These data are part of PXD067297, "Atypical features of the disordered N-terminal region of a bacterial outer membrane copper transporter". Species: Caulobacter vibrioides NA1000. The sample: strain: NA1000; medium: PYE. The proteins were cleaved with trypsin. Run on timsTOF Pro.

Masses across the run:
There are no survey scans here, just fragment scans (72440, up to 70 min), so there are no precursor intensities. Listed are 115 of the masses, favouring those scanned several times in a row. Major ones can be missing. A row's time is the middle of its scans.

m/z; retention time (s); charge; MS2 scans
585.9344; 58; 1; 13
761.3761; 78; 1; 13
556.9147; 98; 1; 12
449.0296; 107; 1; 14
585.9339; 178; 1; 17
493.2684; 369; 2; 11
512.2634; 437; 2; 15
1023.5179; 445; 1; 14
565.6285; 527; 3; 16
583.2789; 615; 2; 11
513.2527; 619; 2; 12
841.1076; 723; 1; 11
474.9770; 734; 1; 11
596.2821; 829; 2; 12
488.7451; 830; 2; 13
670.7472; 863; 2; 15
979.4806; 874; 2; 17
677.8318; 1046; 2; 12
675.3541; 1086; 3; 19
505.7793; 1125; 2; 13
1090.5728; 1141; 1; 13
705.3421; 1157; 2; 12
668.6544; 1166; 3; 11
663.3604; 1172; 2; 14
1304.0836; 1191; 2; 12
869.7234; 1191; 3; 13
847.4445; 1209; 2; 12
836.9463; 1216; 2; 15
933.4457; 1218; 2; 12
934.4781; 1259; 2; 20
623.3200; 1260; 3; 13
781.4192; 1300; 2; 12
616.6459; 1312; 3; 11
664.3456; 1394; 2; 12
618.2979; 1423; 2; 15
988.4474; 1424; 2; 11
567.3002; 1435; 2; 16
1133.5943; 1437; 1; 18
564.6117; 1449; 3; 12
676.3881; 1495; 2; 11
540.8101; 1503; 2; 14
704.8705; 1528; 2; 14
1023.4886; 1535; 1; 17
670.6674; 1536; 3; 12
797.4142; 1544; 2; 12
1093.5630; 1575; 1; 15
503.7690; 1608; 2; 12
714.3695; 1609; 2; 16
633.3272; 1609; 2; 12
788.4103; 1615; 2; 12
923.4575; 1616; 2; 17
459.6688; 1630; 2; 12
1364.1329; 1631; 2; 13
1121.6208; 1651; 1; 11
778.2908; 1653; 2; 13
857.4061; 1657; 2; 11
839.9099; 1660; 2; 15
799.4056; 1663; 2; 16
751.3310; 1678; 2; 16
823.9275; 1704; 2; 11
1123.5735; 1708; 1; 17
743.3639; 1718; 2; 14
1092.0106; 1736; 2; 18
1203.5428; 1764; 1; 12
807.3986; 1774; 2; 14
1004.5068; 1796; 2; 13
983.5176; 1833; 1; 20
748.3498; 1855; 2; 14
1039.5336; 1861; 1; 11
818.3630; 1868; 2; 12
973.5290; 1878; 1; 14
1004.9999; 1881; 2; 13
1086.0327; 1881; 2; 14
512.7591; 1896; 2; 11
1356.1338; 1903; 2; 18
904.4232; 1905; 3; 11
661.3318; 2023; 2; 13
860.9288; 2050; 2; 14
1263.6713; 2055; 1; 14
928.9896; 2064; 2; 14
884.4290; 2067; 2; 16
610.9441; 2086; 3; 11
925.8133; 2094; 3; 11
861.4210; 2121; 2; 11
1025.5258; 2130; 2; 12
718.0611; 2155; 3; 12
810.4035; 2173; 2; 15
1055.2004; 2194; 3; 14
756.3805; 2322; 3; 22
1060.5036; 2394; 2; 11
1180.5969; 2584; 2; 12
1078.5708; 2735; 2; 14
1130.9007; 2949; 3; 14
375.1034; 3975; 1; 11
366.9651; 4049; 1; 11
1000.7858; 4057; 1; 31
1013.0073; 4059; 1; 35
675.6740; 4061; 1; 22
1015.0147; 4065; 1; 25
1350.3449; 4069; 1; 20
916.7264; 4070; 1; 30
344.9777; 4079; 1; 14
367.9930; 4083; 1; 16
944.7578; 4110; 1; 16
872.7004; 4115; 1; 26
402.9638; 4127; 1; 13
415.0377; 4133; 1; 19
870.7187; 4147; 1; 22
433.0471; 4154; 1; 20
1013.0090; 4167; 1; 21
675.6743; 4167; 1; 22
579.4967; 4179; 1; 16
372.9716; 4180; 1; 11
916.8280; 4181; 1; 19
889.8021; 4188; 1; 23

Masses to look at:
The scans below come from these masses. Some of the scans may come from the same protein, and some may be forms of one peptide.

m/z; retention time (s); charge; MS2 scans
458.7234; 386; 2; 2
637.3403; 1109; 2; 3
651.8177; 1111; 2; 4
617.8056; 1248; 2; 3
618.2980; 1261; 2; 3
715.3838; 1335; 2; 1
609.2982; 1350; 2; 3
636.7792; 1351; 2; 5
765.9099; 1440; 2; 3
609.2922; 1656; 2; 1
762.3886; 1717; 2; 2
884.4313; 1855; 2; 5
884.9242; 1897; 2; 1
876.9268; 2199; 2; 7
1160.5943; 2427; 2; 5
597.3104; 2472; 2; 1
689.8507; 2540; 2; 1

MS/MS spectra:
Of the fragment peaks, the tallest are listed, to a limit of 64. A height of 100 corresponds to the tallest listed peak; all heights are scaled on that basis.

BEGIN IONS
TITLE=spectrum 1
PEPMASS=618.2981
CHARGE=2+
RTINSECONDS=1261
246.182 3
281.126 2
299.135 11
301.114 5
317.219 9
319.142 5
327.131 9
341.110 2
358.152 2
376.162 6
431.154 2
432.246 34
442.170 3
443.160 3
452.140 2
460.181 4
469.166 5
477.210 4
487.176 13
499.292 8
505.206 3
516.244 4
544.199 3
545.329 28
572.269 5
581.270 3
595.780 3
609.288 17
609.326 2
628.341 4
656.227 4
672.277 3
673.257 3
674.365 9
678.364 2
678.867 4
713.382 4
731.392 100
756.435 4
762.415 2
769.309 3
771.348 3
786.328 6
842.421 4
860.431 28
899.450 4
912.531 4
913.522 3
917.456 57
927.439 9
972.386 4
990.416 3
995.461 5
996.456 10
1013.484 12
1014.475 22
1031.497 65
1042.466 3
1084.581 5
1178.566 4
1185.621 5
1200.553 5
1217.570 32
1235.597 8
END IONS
Assignments:
y2	246.182
internal NGE	301.114
y3	317.219
b3	319.142
b4-H2O	358.152
b4	376.162
y4	432.246
a5	477.210
b5	505.206
y10 2+	516.244
y5	545.329
y11-NH3 2+	581.270
p-H2O 2+	609.288
b7-H2O	673.257
y6	674.365
y7-H2O	713.382
y7	731.392
b8-H2O	786.328
y8-H2O	842.421
y8	860.431
y9-H2O	899.450
y9	917.456
b10	990.416
y10-H2O	1013.484
y10-NH3	1014.475
y10	1031.497
y11	1178.566
p	1235.597
Interpretation: GFNGEGEIN(+0.98)AVK
Confidence: confident, 99%

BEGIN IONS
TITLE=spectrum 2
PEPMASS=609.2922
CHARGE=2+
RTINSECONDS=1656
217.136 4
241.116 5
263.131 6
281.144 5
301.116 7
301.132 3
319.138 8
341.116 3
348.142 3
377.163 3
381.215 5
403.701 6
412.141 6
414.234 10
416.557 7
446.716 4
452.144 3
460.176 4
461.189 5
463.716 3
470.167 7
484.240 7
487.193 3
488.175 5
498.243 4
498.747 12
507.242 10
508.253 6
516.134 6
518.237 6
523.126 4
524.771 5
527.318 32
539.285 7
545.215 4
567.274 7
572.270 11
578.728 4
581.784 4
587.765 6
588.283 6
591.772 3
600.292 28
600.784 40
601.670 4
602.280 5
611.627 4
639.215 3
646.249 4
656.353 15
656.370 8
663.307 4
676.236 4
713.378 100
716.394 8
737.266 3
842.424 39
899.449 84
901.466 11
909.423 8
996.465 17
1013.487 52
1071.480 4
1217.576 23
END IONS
Against scan 1, the neutral mass is about 18.01 Da lighter. Recurring here: scan 1's b3. Moved by the same mass: scan 1's y4 to 414.234, y5 to 527.318, y6 to 656.353, y7 to 713.378, y8 to 842.424.
Assignments:
internal NGE	301.116
b3-H2O	301.132
b3	319.138
internal IN(-17.03)AV	381.215
y4	414.234
b5-H2O	487.193
b5-NH3	488.175
y10-H2O 2+	498.243
y10 2+	507.242
y5	527.318
y11-NH3 2+	572.270
p-H2O 2+	600.292
p-NH3 2+	600.784
y6	656.353
y7	713.378
y8	842.424
y9	899.449
y10-NH3	996.465
y10	1013.487
b11	1071.480
p	1217.576
Interpretation: GFNGEGEIN(-17.03)AVK
Confidence: likely, 70%

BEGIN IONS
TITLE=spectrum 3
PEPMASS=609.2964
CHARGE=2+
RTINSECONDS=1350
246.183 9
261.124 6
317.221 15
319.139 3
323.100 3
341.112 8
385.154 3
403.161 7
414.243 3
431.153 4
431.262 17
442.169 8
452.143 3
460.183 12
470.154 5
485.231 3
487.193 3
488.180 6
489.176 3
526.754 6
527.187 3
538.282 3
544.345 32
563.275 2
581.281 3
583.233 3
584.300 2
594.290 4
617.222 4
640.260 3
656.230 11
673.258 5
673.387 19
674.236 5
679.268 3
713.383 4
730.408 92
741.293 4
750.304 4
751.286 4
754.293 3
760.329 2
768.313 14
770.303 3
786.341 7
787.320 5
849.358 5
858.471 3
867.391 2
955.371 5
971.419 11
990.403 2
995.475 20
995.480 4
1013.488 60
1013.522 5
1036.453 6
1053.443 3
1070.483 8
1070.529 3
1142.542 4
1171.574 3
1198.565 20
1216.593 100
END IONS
Against scan 1, the neutral mass is about 18.00 Da lighter. Recurring here: that scan's y2 and y3. Shifted by that mass: that scan's y10 to 1013.488.
Assignments:
y2	246.183
y3	317.221
internal N(-17.03)GEG	341.112
internal FN(-17.03)GE	431.153
y4	431.262
a5	460.183
b5	488.180
b6-H2O	527.187
y5	544.345
b7-H2O	656.230
y6	673.387
b7	674.236
y7-NH3	713.383
y7	730.408
b8-NH3	770.303
b8	787.320
b10-NH3	955.371
y10-H2O	995.480
y10	1013.488
y11-H2O	1142.542
Interpretation: GFN(-17.03)GEGEINAVK
Confidence: possible, 50%

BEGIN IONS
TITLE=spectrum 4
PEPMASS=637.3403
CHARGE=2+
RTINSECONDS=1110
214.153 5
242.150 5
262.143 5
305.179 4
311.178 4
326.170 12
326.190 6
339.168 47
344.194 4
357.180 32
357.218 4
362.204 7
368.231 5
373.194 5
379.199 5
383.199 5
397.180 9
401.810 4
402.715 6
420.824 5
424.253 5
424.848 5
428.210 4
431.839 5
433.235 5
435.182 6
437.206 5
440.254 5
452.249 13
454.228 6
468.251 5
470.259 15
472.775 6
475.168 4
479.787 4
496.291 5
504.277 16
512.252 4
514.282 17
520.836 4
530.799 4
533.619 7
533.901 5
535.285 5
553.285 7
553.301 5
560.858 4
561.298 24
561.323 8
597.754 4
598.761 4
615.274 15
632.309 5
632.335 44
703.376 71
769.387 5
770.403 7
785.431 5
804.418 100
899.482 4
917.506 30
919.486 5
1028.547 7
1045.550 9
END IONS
Assignments:
internal QI-CO	214.153
internal QI	242.150
y3	305.179
b3-H2O	339.168
y4-H2O	344.194
b3	357.180
y4	362.204
y10 2+	402.715
y5	433.235
b4-H2O	452.249
b4	470.259
y6	504.277
y12-H2O 2+	514.282
b5-H2O	553.301
y7	561.298
y8	632.335
y9	703.376
b8	770.403
y10	804.418
y11-H2O	899.482
y11	917.506
y12-NH3	1028.547
y12	1045.550
Interpretation: EVQITAAGAAGSAK
Confidence: confident, 99%

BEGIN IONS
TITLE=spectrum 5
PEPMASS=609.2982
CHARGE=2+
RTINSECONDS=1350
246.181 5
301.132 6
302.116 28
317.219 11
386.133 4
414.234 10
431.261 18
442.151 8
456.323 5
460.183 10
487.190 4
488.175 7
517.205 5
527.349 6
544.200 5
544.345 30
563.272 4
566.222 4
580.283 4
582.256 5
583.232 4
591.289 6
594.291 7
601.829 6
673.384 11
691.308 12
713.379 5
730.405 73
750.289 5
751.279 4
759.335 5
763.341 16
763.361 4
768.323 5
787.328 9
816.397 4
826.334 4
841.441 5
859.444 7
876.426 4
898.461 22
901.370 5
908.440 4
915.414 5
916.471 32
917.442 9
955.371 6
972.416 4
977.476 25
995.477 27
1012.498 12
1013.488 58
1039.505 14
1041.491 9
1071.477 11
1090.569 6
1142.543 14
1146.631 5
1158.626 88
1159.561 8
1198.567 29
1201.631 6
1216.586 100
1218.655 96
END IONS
Assignments:
y2	246.181
b3	302.116
y3	317.219
y4-NH3	414.234
y4	431.261
a5	460.183
b5	488.175
y5	544.345
y6	673.384
y7-NH3	713.379
y7	730.405
a8	759.335
b8	787.328
y8-H2O	841.441
y8	859.444
y9-H2O	898.461
b9	901.370
y9	916.471
b10-NH3	955.371
b10	972.416
y10-H2O	995.477
y10	1013.488
b11	1071.477
y11-H2O	1142.543
Interpretation: GFN(-17.03)GEGEINAVK
Confidence: possible, 40%

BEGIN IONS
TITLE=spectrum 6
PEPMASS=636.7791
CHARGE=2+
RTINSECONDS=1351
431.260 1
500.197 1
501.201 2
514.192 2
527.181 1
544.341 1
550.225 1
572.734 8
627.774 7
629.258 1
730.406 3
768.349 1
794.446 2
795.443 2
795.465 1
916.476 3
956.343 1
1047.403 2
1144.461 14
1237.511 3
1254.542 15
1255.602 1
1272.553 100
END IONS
Assignments:
y4	431.260
y5	544.341
p-H2O 2+	627.774
y7	730.406
b9	956.343
p	1272.553
Interpretation: GFNGEGEINAVK plus a calcium ion in place of two protons (+37.947 Da), site not determined
Confidence: possible, 40%

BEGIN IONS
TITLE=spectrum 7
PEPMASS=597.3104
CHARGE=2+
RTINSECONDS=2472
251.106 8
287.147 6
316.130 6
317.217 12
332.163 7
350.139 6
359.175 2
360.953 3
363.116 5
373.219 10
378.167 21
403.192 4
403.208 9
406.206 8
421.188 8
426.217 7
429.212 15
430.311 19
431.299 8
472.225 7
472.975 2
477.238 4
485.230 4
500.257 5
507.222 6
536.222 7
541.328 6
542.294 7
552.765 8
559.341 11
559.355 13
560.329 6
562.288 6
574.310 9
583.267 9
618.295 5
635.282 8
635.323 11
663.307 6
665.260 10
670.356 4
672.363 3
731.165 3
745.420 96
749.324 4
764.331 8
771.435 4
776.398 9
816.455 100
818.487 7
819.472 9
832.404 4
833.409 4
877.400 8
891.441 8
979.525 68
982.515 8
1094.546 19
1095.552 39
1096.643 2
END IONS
Assignments:
internal WE	316.130
y3	317.217
y6 2+	373.219
b3	378.167
internal YAW	421.188
internal WEL	429.212
y5-H2O	541.328
internal WELI	542.294
y5	559.341
b5	635.282
y6	745.420
b6	764.331
y7	816.455
b7	877.400
y8	979.525
y9	1094.546
Interpretation: VDYAWELIGK
Confidence: confident, 99%

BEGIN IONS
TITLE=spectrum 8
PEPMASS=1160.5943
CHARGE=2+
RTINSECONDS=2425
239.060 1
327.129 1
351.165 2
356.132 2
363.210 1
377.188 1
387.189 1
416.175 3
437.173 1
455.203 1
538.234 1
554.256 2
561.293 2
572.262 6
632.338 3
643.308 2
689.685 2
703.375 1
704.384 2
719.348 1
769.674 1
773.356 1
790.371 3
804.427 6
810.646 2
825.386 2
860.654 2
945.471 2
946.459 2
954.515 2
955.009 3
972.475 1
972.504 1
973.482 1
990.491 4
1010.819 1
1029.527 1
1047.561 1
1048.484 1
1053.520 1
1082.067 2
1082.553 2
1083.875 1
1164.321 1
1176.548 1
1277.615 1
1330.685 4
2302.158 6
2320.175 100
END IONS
Relative to scan 4, the neutral mass is about 1046.51 Da heavier. The peaks in common include that scan's y7, y8, y9 and y10.
Assignments:
internal TVGE	387.189
b4	416.175
b6-H2O	554.256
y7	561.293
b6	572.262
y8	632.338
b7	643.308
y9	703.375
b8-NH3	773.356
b8	790.371
y10	804.427
b10-H2O	972.475
b10-H2O 13C	973.482
b10	990.491
b12	1176.548
y15	1330.685
p	2320.175
Interpretation: ASQEGVAFTVGEVQITAAGAAGSAK
Confidence: probable, 90%

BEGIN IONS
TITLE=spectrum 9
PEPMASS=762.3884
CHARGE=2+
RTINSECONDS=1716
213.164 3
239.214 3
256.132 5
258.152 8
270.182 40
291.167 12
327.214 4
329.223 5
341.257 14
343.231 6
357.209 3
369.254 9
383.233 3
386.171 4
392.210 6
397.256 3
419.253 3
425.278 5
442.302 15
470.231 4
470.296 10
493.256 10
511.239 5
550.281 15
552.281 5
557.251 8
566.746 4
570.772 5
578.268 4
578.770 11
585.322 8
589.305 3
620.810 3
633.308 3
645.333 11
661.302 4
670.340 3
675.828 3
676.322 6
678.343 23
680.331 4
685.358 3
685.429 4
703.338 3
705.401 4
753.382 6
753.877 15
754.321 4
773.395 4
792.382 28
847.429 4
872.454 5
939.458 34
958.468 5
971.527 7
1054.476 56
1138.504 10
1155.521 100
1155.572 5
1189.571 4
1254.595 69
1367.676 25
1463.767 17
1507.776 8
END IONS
Assignments:
b3	270.182
y3	291.167
b4	369.254
y4	392.210
a5	442.302
y9 2+	470.231
b5	470.296
y5	493.256
y6	550.281
y11 2+	578.268
b6	585.322
y13-NH3 2+	675.828
y7	678.343
p-H2O 2+	753.382
p-NH3 2+	753.877
y8	792.382
y9	939.458
y10	1054.476
y11-NH3	1138.504
y11	1155.521
y12	1254.595
y13	1367.676
Interpretation: GVLVTDFNQGTTSGK
Confidence: confident, 99%

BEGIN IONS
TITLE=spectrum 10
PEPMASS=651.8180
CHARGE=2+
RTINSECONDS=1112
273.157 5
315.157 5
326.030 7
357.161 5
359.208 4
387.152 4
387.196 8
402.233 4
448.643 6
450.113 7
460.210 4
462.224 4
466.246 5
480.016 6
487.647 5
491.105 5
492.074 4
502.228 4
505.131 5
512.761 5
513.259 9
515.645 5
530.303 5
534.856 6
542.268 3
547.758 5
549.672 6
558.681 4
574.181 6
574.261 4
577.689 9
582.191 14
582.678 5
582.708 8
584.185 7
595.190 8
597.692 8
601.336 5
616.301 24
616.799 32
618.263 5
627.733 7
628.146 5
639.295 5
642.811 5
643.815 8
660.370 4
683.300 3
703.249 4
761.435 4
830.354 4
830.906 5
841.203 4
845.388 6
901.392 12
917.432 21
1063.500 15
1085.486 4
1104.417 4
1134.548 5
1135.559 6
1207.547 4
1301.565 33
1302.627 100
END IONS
Assignments:
a4	359.208
b4	387.196
y4	402.233
y5-NH3	513.259
y5	530.303
y6	601.336
y12 2+	616.301
y12 2+ 13C	616.799
p-H2O 2+	642.811
y8	845.388
b9	901.392
y10	1063.500
b11	1085.486
y11	1134.548
y11 13C	1135.559
p	1302.627
Interpretation: APAFADEAQPSAK
Confidence: confident, 99%

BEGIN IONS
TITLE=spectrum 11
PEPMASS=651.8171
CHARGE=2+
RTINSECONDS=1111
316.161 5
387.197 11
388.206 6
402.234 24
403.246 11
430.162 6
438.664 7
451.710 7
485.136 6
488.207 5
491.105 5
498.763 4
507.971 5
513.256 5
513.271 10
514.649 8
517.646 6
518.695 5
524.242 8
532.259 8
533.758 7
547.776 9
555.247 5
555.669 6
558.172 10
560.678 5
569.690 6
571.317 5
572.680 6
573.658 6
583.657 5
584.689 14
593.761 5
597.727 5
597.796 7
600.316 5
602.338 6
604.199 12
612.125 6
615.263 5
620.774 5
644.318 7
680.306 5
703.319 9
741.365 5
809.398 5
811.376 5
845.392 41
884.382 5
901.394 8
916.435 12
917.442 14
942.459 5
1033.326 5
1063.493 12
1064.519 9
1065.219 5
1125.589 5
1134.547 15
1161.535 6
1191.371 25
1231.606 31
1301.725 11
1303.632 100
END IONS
Same precursor as scan 10 and at about the same time. Shared peaks include scan 10's b4, b9, y4, y8, y10 and y11.
Assignments:
b4	387.197
y4	402.234
y5-NH3	513.271
y10 2+	532.259
b6-H2O	555.247
y8	845.392
b9-NH3	884.382
b9	901.394
y9	916.435
y9 13C	917.442
y10	1063.493
y11	1134.547
y12	1231.606
Interpretation: APAFADEAQPSAK
Confidence: confident, 99%

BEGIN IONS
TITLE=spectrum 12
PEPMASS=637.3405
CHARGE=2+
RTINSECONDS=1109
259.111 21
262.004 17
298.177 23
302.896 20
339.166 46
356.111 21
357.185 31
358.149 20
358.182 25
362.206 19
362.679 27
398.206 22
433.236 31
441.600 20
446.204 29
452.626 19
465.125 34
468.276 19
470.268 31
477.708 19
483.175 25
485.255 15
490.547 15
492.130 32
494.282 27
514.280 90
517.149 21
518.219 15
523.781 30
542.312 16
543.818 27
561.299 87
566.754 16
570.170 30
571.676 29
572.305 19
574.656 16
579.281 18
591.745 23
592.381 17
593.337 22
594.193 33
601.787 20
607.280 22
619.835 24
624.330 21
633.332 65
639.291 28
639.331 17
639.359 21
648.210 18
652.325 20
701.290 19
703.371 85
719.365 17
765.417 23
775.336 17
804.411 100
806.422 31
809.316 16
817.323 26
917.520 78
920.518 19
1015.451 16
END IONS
Same precursor as scan 4 and at about the same time. Shared peaks include that scan's b4, y4, y5, y7, y9, y10 and y11.
Assignments:
b3-H2O	339.166
y4	362.206
y5	433.236
b4	470.268
y12-H2O 2+	514.280
y7	561.299
b6-H2O	624.330
y9	703.371
y10	804.411
y11	917.520
Interpretation: EVQITAAGAAGSAK
Confidence: probable, 90%

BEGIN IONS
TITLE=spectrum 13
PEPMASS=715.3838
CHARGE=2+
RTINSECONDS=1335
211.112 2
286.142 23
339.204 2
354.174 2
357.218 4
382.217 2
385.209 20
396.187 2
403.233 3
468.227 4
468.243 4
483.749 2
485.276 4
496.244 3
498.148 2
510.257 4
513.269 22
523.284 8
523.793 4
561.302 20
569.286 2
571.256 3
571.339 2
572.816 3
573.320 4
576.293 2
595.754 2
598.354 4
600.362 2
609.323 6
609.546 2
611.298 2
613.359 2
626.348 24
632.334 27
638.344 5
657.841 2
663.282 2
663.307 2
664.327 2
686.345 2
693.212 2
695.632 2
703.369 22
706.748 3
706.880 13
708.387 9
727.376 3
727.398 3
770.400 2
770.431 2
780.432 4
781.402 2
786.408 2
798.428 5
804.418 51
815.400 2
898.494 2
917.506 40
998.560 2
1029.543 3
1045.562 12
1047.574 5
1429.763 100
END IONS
Against scan 12, the neutral mass is about 156.09 Da heavier. Shared peaks include that scan's y7, y9, y10 and y11. Moved by the same mass: that scan's b4 to 626.348 (b6 here).
Assignments:
b3	286.142
b4	385.209
b5-NH3	496.244
b5	513.269
y12 2+	523.284
y7	561.302
y13 2+	572.816
y13 2+ 13C	573.320
a6	598.354
b6-NH3	609.323
b6	626.348
y8	632.334
y9-NH3	686.345
y9	703.369
p-NH3 2+	706.880
b7	727.398
b8-H2O	780.432
b8-NH3	781.402
y10-H2O	786.408
b8	798.428
y10	804.418
y11	917.506
y12	1045.562
p	1429.763
Interpretation: VGEVQITAAGAAGSAK
Confidence: probable, 90%

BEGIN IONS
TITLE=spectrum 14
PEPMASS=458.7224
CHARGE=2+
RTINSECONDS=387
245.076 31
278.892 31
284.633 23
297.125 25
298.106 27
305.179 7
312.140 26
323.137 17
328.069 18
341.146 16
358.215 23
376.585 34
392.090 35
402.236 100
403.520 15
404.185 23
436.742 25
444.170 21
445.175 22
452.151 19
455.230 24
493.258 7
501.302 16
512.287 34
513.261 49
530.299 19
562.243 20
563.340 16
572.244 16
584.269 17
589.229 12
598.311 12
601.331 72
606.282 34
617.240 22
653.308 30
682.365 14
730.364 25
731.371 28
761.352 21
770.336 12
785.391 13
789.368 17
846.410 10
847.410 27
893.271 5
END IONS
Against scan 10, this peptide measures about 386.19 Da lighter. The peaks in common include that scan's y4, y5 and y6.
Assignments:
b3-H2O	298.106
y3	305.179
y4	402.236
internal DEAQ	444.170
y5-H2O	512.287
y5-NH3	513.261
y5	530.299
y6	601.331
y7	730.364
b8	770.336
Interpretation: ADEAQPSAK
Confidence: confident, 99%

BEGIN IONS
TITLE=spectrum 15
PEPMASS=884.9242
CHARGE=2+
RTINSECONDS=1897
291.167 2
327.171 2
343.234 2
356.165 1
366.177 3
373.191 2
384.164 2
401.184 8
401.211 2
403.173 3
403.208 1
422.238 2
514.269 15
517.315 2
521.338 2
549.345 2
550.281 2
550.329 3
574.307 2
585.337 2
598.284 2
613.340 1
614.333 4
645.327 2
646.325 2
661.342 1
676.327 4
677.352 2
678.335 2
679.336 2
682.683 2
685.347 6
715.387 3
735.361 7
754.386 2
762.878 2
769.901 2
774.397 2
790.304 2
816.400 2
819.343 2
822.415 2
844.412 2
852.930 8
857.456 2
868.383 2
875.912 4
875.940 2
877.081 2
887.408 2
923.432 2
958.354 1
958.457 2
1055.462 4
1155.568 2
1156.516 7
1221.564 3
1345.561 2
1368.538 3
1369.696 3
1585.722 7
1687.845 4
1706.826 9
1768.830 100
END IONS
Assignments:
y3	291.167
a4	373.191
b4	401.184
b5	514.269
y6	550.281
b6	613.340
y13-NH3 2+	676.327
y7	679.336
y15 2+	762.878
p-CH4SO 2+	852.930
p-H2O 2+	875.912
b9-H2O	958.457
y10	1055.462
b11-CH4SO	1155.568
y11	1156.516
Interpretation: M(+15.99)PGVLVTDFNQ(+0.98)GTTSGK
Confidence: possible, 50%
Not ruled out: M(+15.99)PGVLVTDFN(+0.98)QGTTSGK - possible, 45%
The fragments leave the site open.

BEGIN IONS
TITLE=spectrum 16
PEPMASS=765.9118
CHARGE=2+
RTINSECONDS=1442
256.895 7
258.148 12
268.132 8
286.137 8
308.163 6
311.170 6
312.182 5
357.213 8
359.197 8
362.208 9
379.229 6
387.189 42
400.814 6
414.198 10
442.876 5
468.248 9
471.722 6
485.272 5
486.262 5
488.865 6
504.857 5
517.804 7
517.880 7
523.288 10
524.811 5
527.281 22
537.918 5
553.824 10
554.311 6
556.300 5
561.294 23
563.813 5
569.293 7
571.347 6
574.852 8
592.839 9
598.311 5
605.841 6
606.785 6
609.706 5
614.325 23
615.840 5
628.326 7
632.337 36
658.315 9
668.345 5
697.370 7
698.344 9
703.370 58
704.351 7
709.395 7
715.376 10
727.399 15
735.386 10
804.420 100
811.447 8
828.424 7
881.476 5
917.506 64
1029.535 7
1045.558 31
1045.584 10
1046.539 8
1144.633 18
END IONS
Compared with scan 13, this peptide measures about 101.06 Da heavier. Recurring here: that scan's y7, y8, y9, y10, y11, y12 and y12 2+. Moved by the same mass: that scan's b3 to 387.189 (b4 here), b4 to 486.262 (b5 here), b5 to 614.325 (b6 here), b6 to 727.399 (b7 here).
Assignments:
b3	258.148
y8-NH3 2+	308.163
internal ITAA	357.213
y4	362.208
b4	387.189
internal GEVQ	414.198
b5-H2O	468.248
b5	486.262
y12 2+	523.288
y7	561.294
y13-H2O 2+	563.813
b6	614.325
y14-H2O 2+	628.326
y8	632.337
y9	703.370
b7-H2O	709.395
y16 2+	715.376
b7	727.399
y10	804.420
b9-H2O	881.476
y11	917.506
y12	1045.558
y13	1144.633
Interpretation: TVGEVQITAAGAAGSAK
Confidence: confident, 99%

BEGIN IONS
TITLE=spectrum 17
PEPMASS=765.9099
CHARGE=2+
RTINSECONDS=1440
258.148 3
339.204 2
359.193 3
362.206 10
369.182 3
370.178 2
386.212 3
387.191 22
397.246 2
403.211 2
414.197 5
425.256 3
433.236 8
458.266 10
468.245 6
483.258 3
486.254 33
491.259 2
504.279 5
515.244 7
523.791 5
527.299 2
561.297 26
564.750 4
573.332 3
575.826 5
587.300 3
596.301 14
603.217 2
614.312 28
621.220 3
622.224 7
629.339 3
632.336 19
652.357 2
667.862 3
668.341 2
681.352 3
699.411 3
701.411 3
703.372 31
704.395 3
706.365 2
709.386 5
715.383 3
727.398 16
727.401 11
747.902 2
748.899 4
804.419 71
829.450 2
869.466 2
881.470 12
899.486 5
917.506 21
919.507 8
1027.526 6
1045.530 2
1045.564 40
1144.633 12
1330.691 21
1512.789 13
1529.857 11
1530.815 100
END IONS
Same precursor as scan 16 and at about the same time. Recurring here: that scan's y7, y8, y9, y10, y11, y12, y13 and y16 2+.
Assignments:
b3	258.148
a4	359.193
y4	362.206
b4-H2O	369.182
b4	387.191
internal GEVQ	414.197
y5	433.236
b5-H2O	468.245
b5	486.254
y6	504.279
y7	561.297
b6-H2O	596.301
b6	614.312
y8	632.336
y9	703.372
b7-H2O	709.386
y16 2+	715.383
b7	727.398
y10	804.419
b9-H2O	881.470
b9	899.486
y11	917.506
b11	1027.526
y12	1045.564
y13	1144.633
y15	1330.691
p	1530.815
Interpretation: TVGEVQITAAGAAGSAK
Confidence: confident, 99%

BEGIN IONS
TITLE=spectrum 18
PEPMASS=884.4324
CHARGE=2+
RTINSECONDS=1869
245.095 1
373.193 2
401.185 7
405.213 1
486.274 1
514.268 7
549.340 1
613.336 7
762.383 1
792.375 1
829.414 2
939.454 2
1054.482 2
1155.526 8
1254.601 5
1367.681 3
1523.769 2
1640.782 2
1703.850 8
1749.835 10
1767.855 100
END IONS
Compared with scan 9, the neutral mass is about 244.09 Da heavier. Shared peaks include that scan's y8, y9, y10, y11, y12 and y13. Moved by the same mass: that scan's b3 to 514.268 (b5 here), b4 to 613.336 (b6 here), b6 to 829.414 (b8 here).
Assignments:
b2	245.095
a4	373.193
b4	401.185
a5	486.274
b5	514.268
b6-CH4SO	549.340
b6	613.336
y15 2+	762.383
y8	792.375
b8	829.414
y9	939.454
y10	1054.482
y11	1155.526
y12	1254.601
y13	1367.681
y15	1523.769
p	1767.855
Interpretation: M(+15.99)PGVLVTDFNQGTTSGK
Confidence: probable, 90%

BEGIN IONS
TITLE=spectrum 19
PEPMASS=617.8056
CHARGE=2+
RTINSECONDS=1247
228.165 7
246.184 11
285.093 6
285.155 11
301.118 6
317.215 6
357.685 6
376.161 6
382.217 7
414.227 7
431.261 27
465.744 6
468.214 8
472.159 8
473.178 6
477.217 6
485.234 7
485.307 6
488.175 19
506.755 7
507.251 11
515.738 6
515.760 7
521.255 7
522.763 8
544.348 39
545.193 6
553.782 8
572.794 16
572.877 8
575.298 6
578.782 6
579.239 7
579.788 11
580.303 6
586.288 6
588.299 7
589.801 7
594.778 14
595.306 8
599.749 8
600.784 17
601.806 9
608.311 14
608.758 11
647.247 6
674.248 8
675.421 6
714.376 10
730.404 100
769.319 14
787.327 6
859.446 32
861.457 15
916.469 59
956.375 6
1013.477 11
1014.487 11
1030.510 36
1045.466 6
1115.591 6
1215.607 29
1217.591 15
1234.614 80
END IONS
Compared with scan 1, the neutral mass is about 0.98 Da lighter. The peaks in common include scan 1's b4, y2 and y3. Moved by the same mass: scan 1's y4 to 431.261, y5 to 544.348, y7 to 730.404, y8 to 859.446, y9 to 916.469.
Assignments:
y2	246.184
internal NAV	285.155
y3	317.215
b4	376.161
y4-NH3	414.227
y4	431.261
b5-NH3	488.175
y10-H2O 2+	506.755
y10-NH3 2+	507.251
y10 2+	515.760
y5	544.348
b6-NH3	545.193
b7-NH3	674.248
y7	730.404
b8-NH3	787.327
y8	859.446
y9	916.469
y10-NH3	1013.477
y10-NH3 13C	1014.487
y10	1030.510
Interpretation: GFNGEGEINAVK
Confidence: confident, 99%

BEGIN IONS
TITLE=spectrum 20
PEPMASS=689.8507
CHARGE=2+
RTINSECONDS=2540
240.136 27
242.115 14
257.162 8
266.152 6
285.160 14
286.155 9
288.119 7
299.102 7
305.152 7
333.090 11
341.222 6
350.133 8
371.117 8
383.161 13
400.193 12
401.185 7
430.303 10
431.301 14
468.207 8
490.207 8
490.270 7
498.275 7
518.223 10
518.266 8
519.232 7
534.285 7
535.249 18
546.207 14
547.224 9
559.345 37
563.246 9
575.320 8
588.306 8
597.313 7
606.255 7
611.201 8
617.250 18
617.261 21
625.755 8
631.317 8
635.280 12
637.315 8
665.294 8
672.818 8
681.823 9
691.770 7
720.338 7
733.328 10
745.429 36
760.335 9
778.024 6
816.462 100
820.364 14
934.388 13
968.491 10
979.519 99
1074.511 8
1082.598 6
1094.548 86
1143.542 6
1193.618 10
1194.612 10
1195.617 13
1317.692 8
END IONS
Relative to scan 7, this peptide measures about 185.08 Da heavier. Recurring here: that scan's y5, y6, y7, y8 and y9. Shifted by that mass: that scan's b3 to 563.246 (b5 here), b5 to 820.364 (b7 here).
Assignments:
a3	257.162
b3	285.160
internal DYA	350.133
b4-NH3	383.161
y4	430.303
y8 2+	490.270
a5	535.249
y5	559.345
b5	563.246
y10-H2O 2+	588.306
y10 2+	597.313
b6-NH3	617.261
y6	745.429
y7	816.462
b7	820.364
y8	979.519
y9	1094.548
y10	1193.618
y10 13C	1194.612
y10 13C2	1195.617
Interpretation: ANVDYAWELIGK
Confidence: confident, 99%

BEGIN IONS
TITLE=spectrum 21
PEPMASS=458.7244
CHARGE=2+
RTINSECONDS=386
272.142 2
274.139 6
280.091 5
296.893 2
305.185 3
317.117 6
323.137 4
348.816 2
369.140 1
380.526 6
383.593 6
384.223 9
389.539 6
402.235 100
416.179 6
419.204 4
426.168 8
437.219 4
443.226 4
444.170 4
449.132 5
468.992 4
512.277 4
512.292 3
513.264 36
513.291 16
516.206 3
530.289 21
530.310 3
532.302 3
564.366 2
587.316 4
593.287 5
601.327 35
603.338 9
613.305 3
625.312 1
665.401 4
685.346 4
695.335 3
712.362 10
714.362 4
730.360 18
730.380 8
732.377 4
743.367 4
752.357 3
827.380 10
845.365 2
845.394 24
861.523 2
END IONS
The same precursor as scan 14 and at about the same time. Recurring here: that scan's y3, y4, y5, y6 and y7.
Assignments:
y3	305.185
b4-H2O	369.140
y4-H2O	384.223
y4	402.235
internal DEAQ	444.170
y5-H2O	512.277
y5-NH3	513.264
y5	530.289
y6	601.327
y7-H2O	712.362
y7	730.380
y8-H2O	827.380
y8	845.394
Interpretation: ADEAQPSAK
Confidence: confident, 99%

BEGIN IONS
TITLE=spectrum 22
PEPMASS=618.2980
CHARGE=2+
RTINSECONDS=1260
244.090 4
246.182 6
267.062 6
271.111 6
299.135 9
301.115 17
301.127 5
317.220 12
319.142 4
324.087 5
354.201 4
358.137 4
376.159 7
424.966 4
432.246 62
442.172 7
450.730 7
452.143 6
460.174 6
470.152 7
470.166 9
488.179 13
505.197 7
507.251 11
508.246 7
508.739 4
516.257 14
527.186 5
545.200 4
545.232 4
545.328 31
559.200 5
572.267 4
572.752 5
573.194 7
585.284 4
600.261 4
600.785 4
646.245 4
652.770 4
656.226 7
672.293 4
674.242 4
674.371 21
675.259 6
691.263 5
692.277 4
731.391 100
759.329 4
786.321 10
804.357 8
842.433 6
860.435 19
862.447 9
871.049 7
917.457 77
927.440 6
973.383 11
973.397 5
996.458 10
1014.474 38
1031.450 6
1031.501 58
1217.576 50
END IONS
Same precursor as scan 1 and at about the same time. Recurring here: that scan's y4, y5, y6, y7, y8, y9, y10 and y10 2+.
Assignments:
y2	246.182
internal NGE	301.115
b3-H2O	301.127
y3	317.220
b3	319.142
internal NGEG	358.137
b4	376.159
y4	432.246
b5-NH3	488.179
b5	505.197
y10-H2O 2+	507.251
y10 2+	516.257
b6-NH3	545.200
y5	545.328
b7-NH3	674.242
y6	674.371
b7	691.263
y7	731.391
b8	804.357
y8-H2O	842.433
y8	860.435
y9	917.457
b10-NH3	973.383
y10-NH3	1014.474
y10	1031.501
Interpretation: GFNGEGEIN(+0.98)AVK
Confidence: confident, 99%

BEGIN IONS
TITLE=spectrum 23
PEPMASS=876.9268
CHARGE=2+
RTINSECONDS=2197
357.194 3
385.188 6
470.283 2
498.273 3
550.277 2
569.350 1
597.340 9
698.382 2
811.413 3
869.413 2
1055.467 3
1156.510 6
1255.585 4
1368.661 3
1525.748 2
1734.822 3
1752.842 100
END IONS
Assignments:
a4	357.194
b4	385.188
b5	498.273
y6	550.277
a6	569.350
b6	597.340
b7	698.382
y16 2+	811.413
y10	1055.467
y11	1156.510
y12	1255.585
y13	1368.661
p	1752.842
Interpretation: MPGVLVTDFNQ(+0.98)GTTSGK
Confidence: possible, 50%
Not ruled out: MPGVLVTDFN(+0.98)QGTTSGK - unlikely, 35%
The fragments leave the site open.

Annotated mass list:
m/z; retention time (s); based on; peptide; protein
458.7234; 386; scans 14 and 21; ADEAQPSAK; TonB-dependent receptor (A0A0H3C8C8)
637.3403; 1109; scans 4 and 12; EVQITAAGAAGSAK; TonB-dependent receptor (A0A0H3C8C8)
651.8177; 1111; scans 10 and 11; APAFADEAQPSAK; TonB-dependent receptor (A0A0H3C8C8)
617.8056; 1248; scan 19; GFNGEGEINAVK; TonB-dependent receptor (A0A0H3C8C8)
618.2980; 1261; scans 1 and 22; GFNGEGEIN(+0.98)AVK; TonB-dependent receptor (A0A0H3C8C8)
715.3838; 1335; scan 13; VGEVQITAAGAAGSAK; TonB-dependent receptor (A0A0H3C8C8)
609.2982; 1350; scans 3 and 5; GFN(-17.03)GEGEINAVK (uncertain); TonB-dependent receptor (A0A0H3C8C8), if the peptide is right
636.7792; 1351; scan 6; GFNGEGEINAVK plus a calcium ion in place of two protons (+37.947 Da), site not determined (only a guess); TonB-dependent receptor (A0A0H3C8C8), if the peptide is right
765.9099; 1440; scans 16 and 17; TVGEVQITAAGAAGSAK; TonB-dependent receptor (A0A0H3C8C8)
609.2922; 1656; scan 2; GFNGEGEIN(-17.03)AVK (uncertain); TonB-dependent receptor (A0A0H3C8C8), if the peptide is right
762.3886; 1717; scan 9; GVLVTDFNQGTTSGK; TonB-dependent receptor (A0A0H3C8C8)
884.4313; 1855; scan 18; M(+15.99)PGVLVTDFNQGTTSGK; TonB-dependent receptor (A0A0H3C8C8)
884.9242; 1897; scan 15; M(+15.99)PGVLVTDFNQ(+0.98)GTTSGK (site uncertain); TonB-dependent receptor (A0A0H3C8C8)
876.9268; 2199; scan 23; MPGVLVTDFNQ(+0.98)GTTSGK (site uncertain); TonB-dependent receptor (A0A0H3C8C8)
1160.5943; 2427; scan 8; ASQEGVAFTVGEVQITAAGAAGSAK; TonB-dependent receptor (A0A0H3C8C8)
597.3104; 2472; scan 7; VDYAWELIGK; TonB-dependent receptor (A0A0H3C8C8)
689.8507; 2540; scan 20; ANVDYAWELIGK; TonB-dependent receptor (A0A0H3C8C8)

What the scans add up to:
- Scans 1, 4, 7, 8, 9, 10, 11, 12, 13, 14, 15, 16, 17, 18, 19, 20, 21, 22 and 23: 11 peptides of TonB-dependent receptor (CCNA_01859, A0A0H3C8C8). These scans cover residues 17-54, 71-99 and 104-115 of its 677 residues. Scans 2, 3, 5 and 6 may belong here too.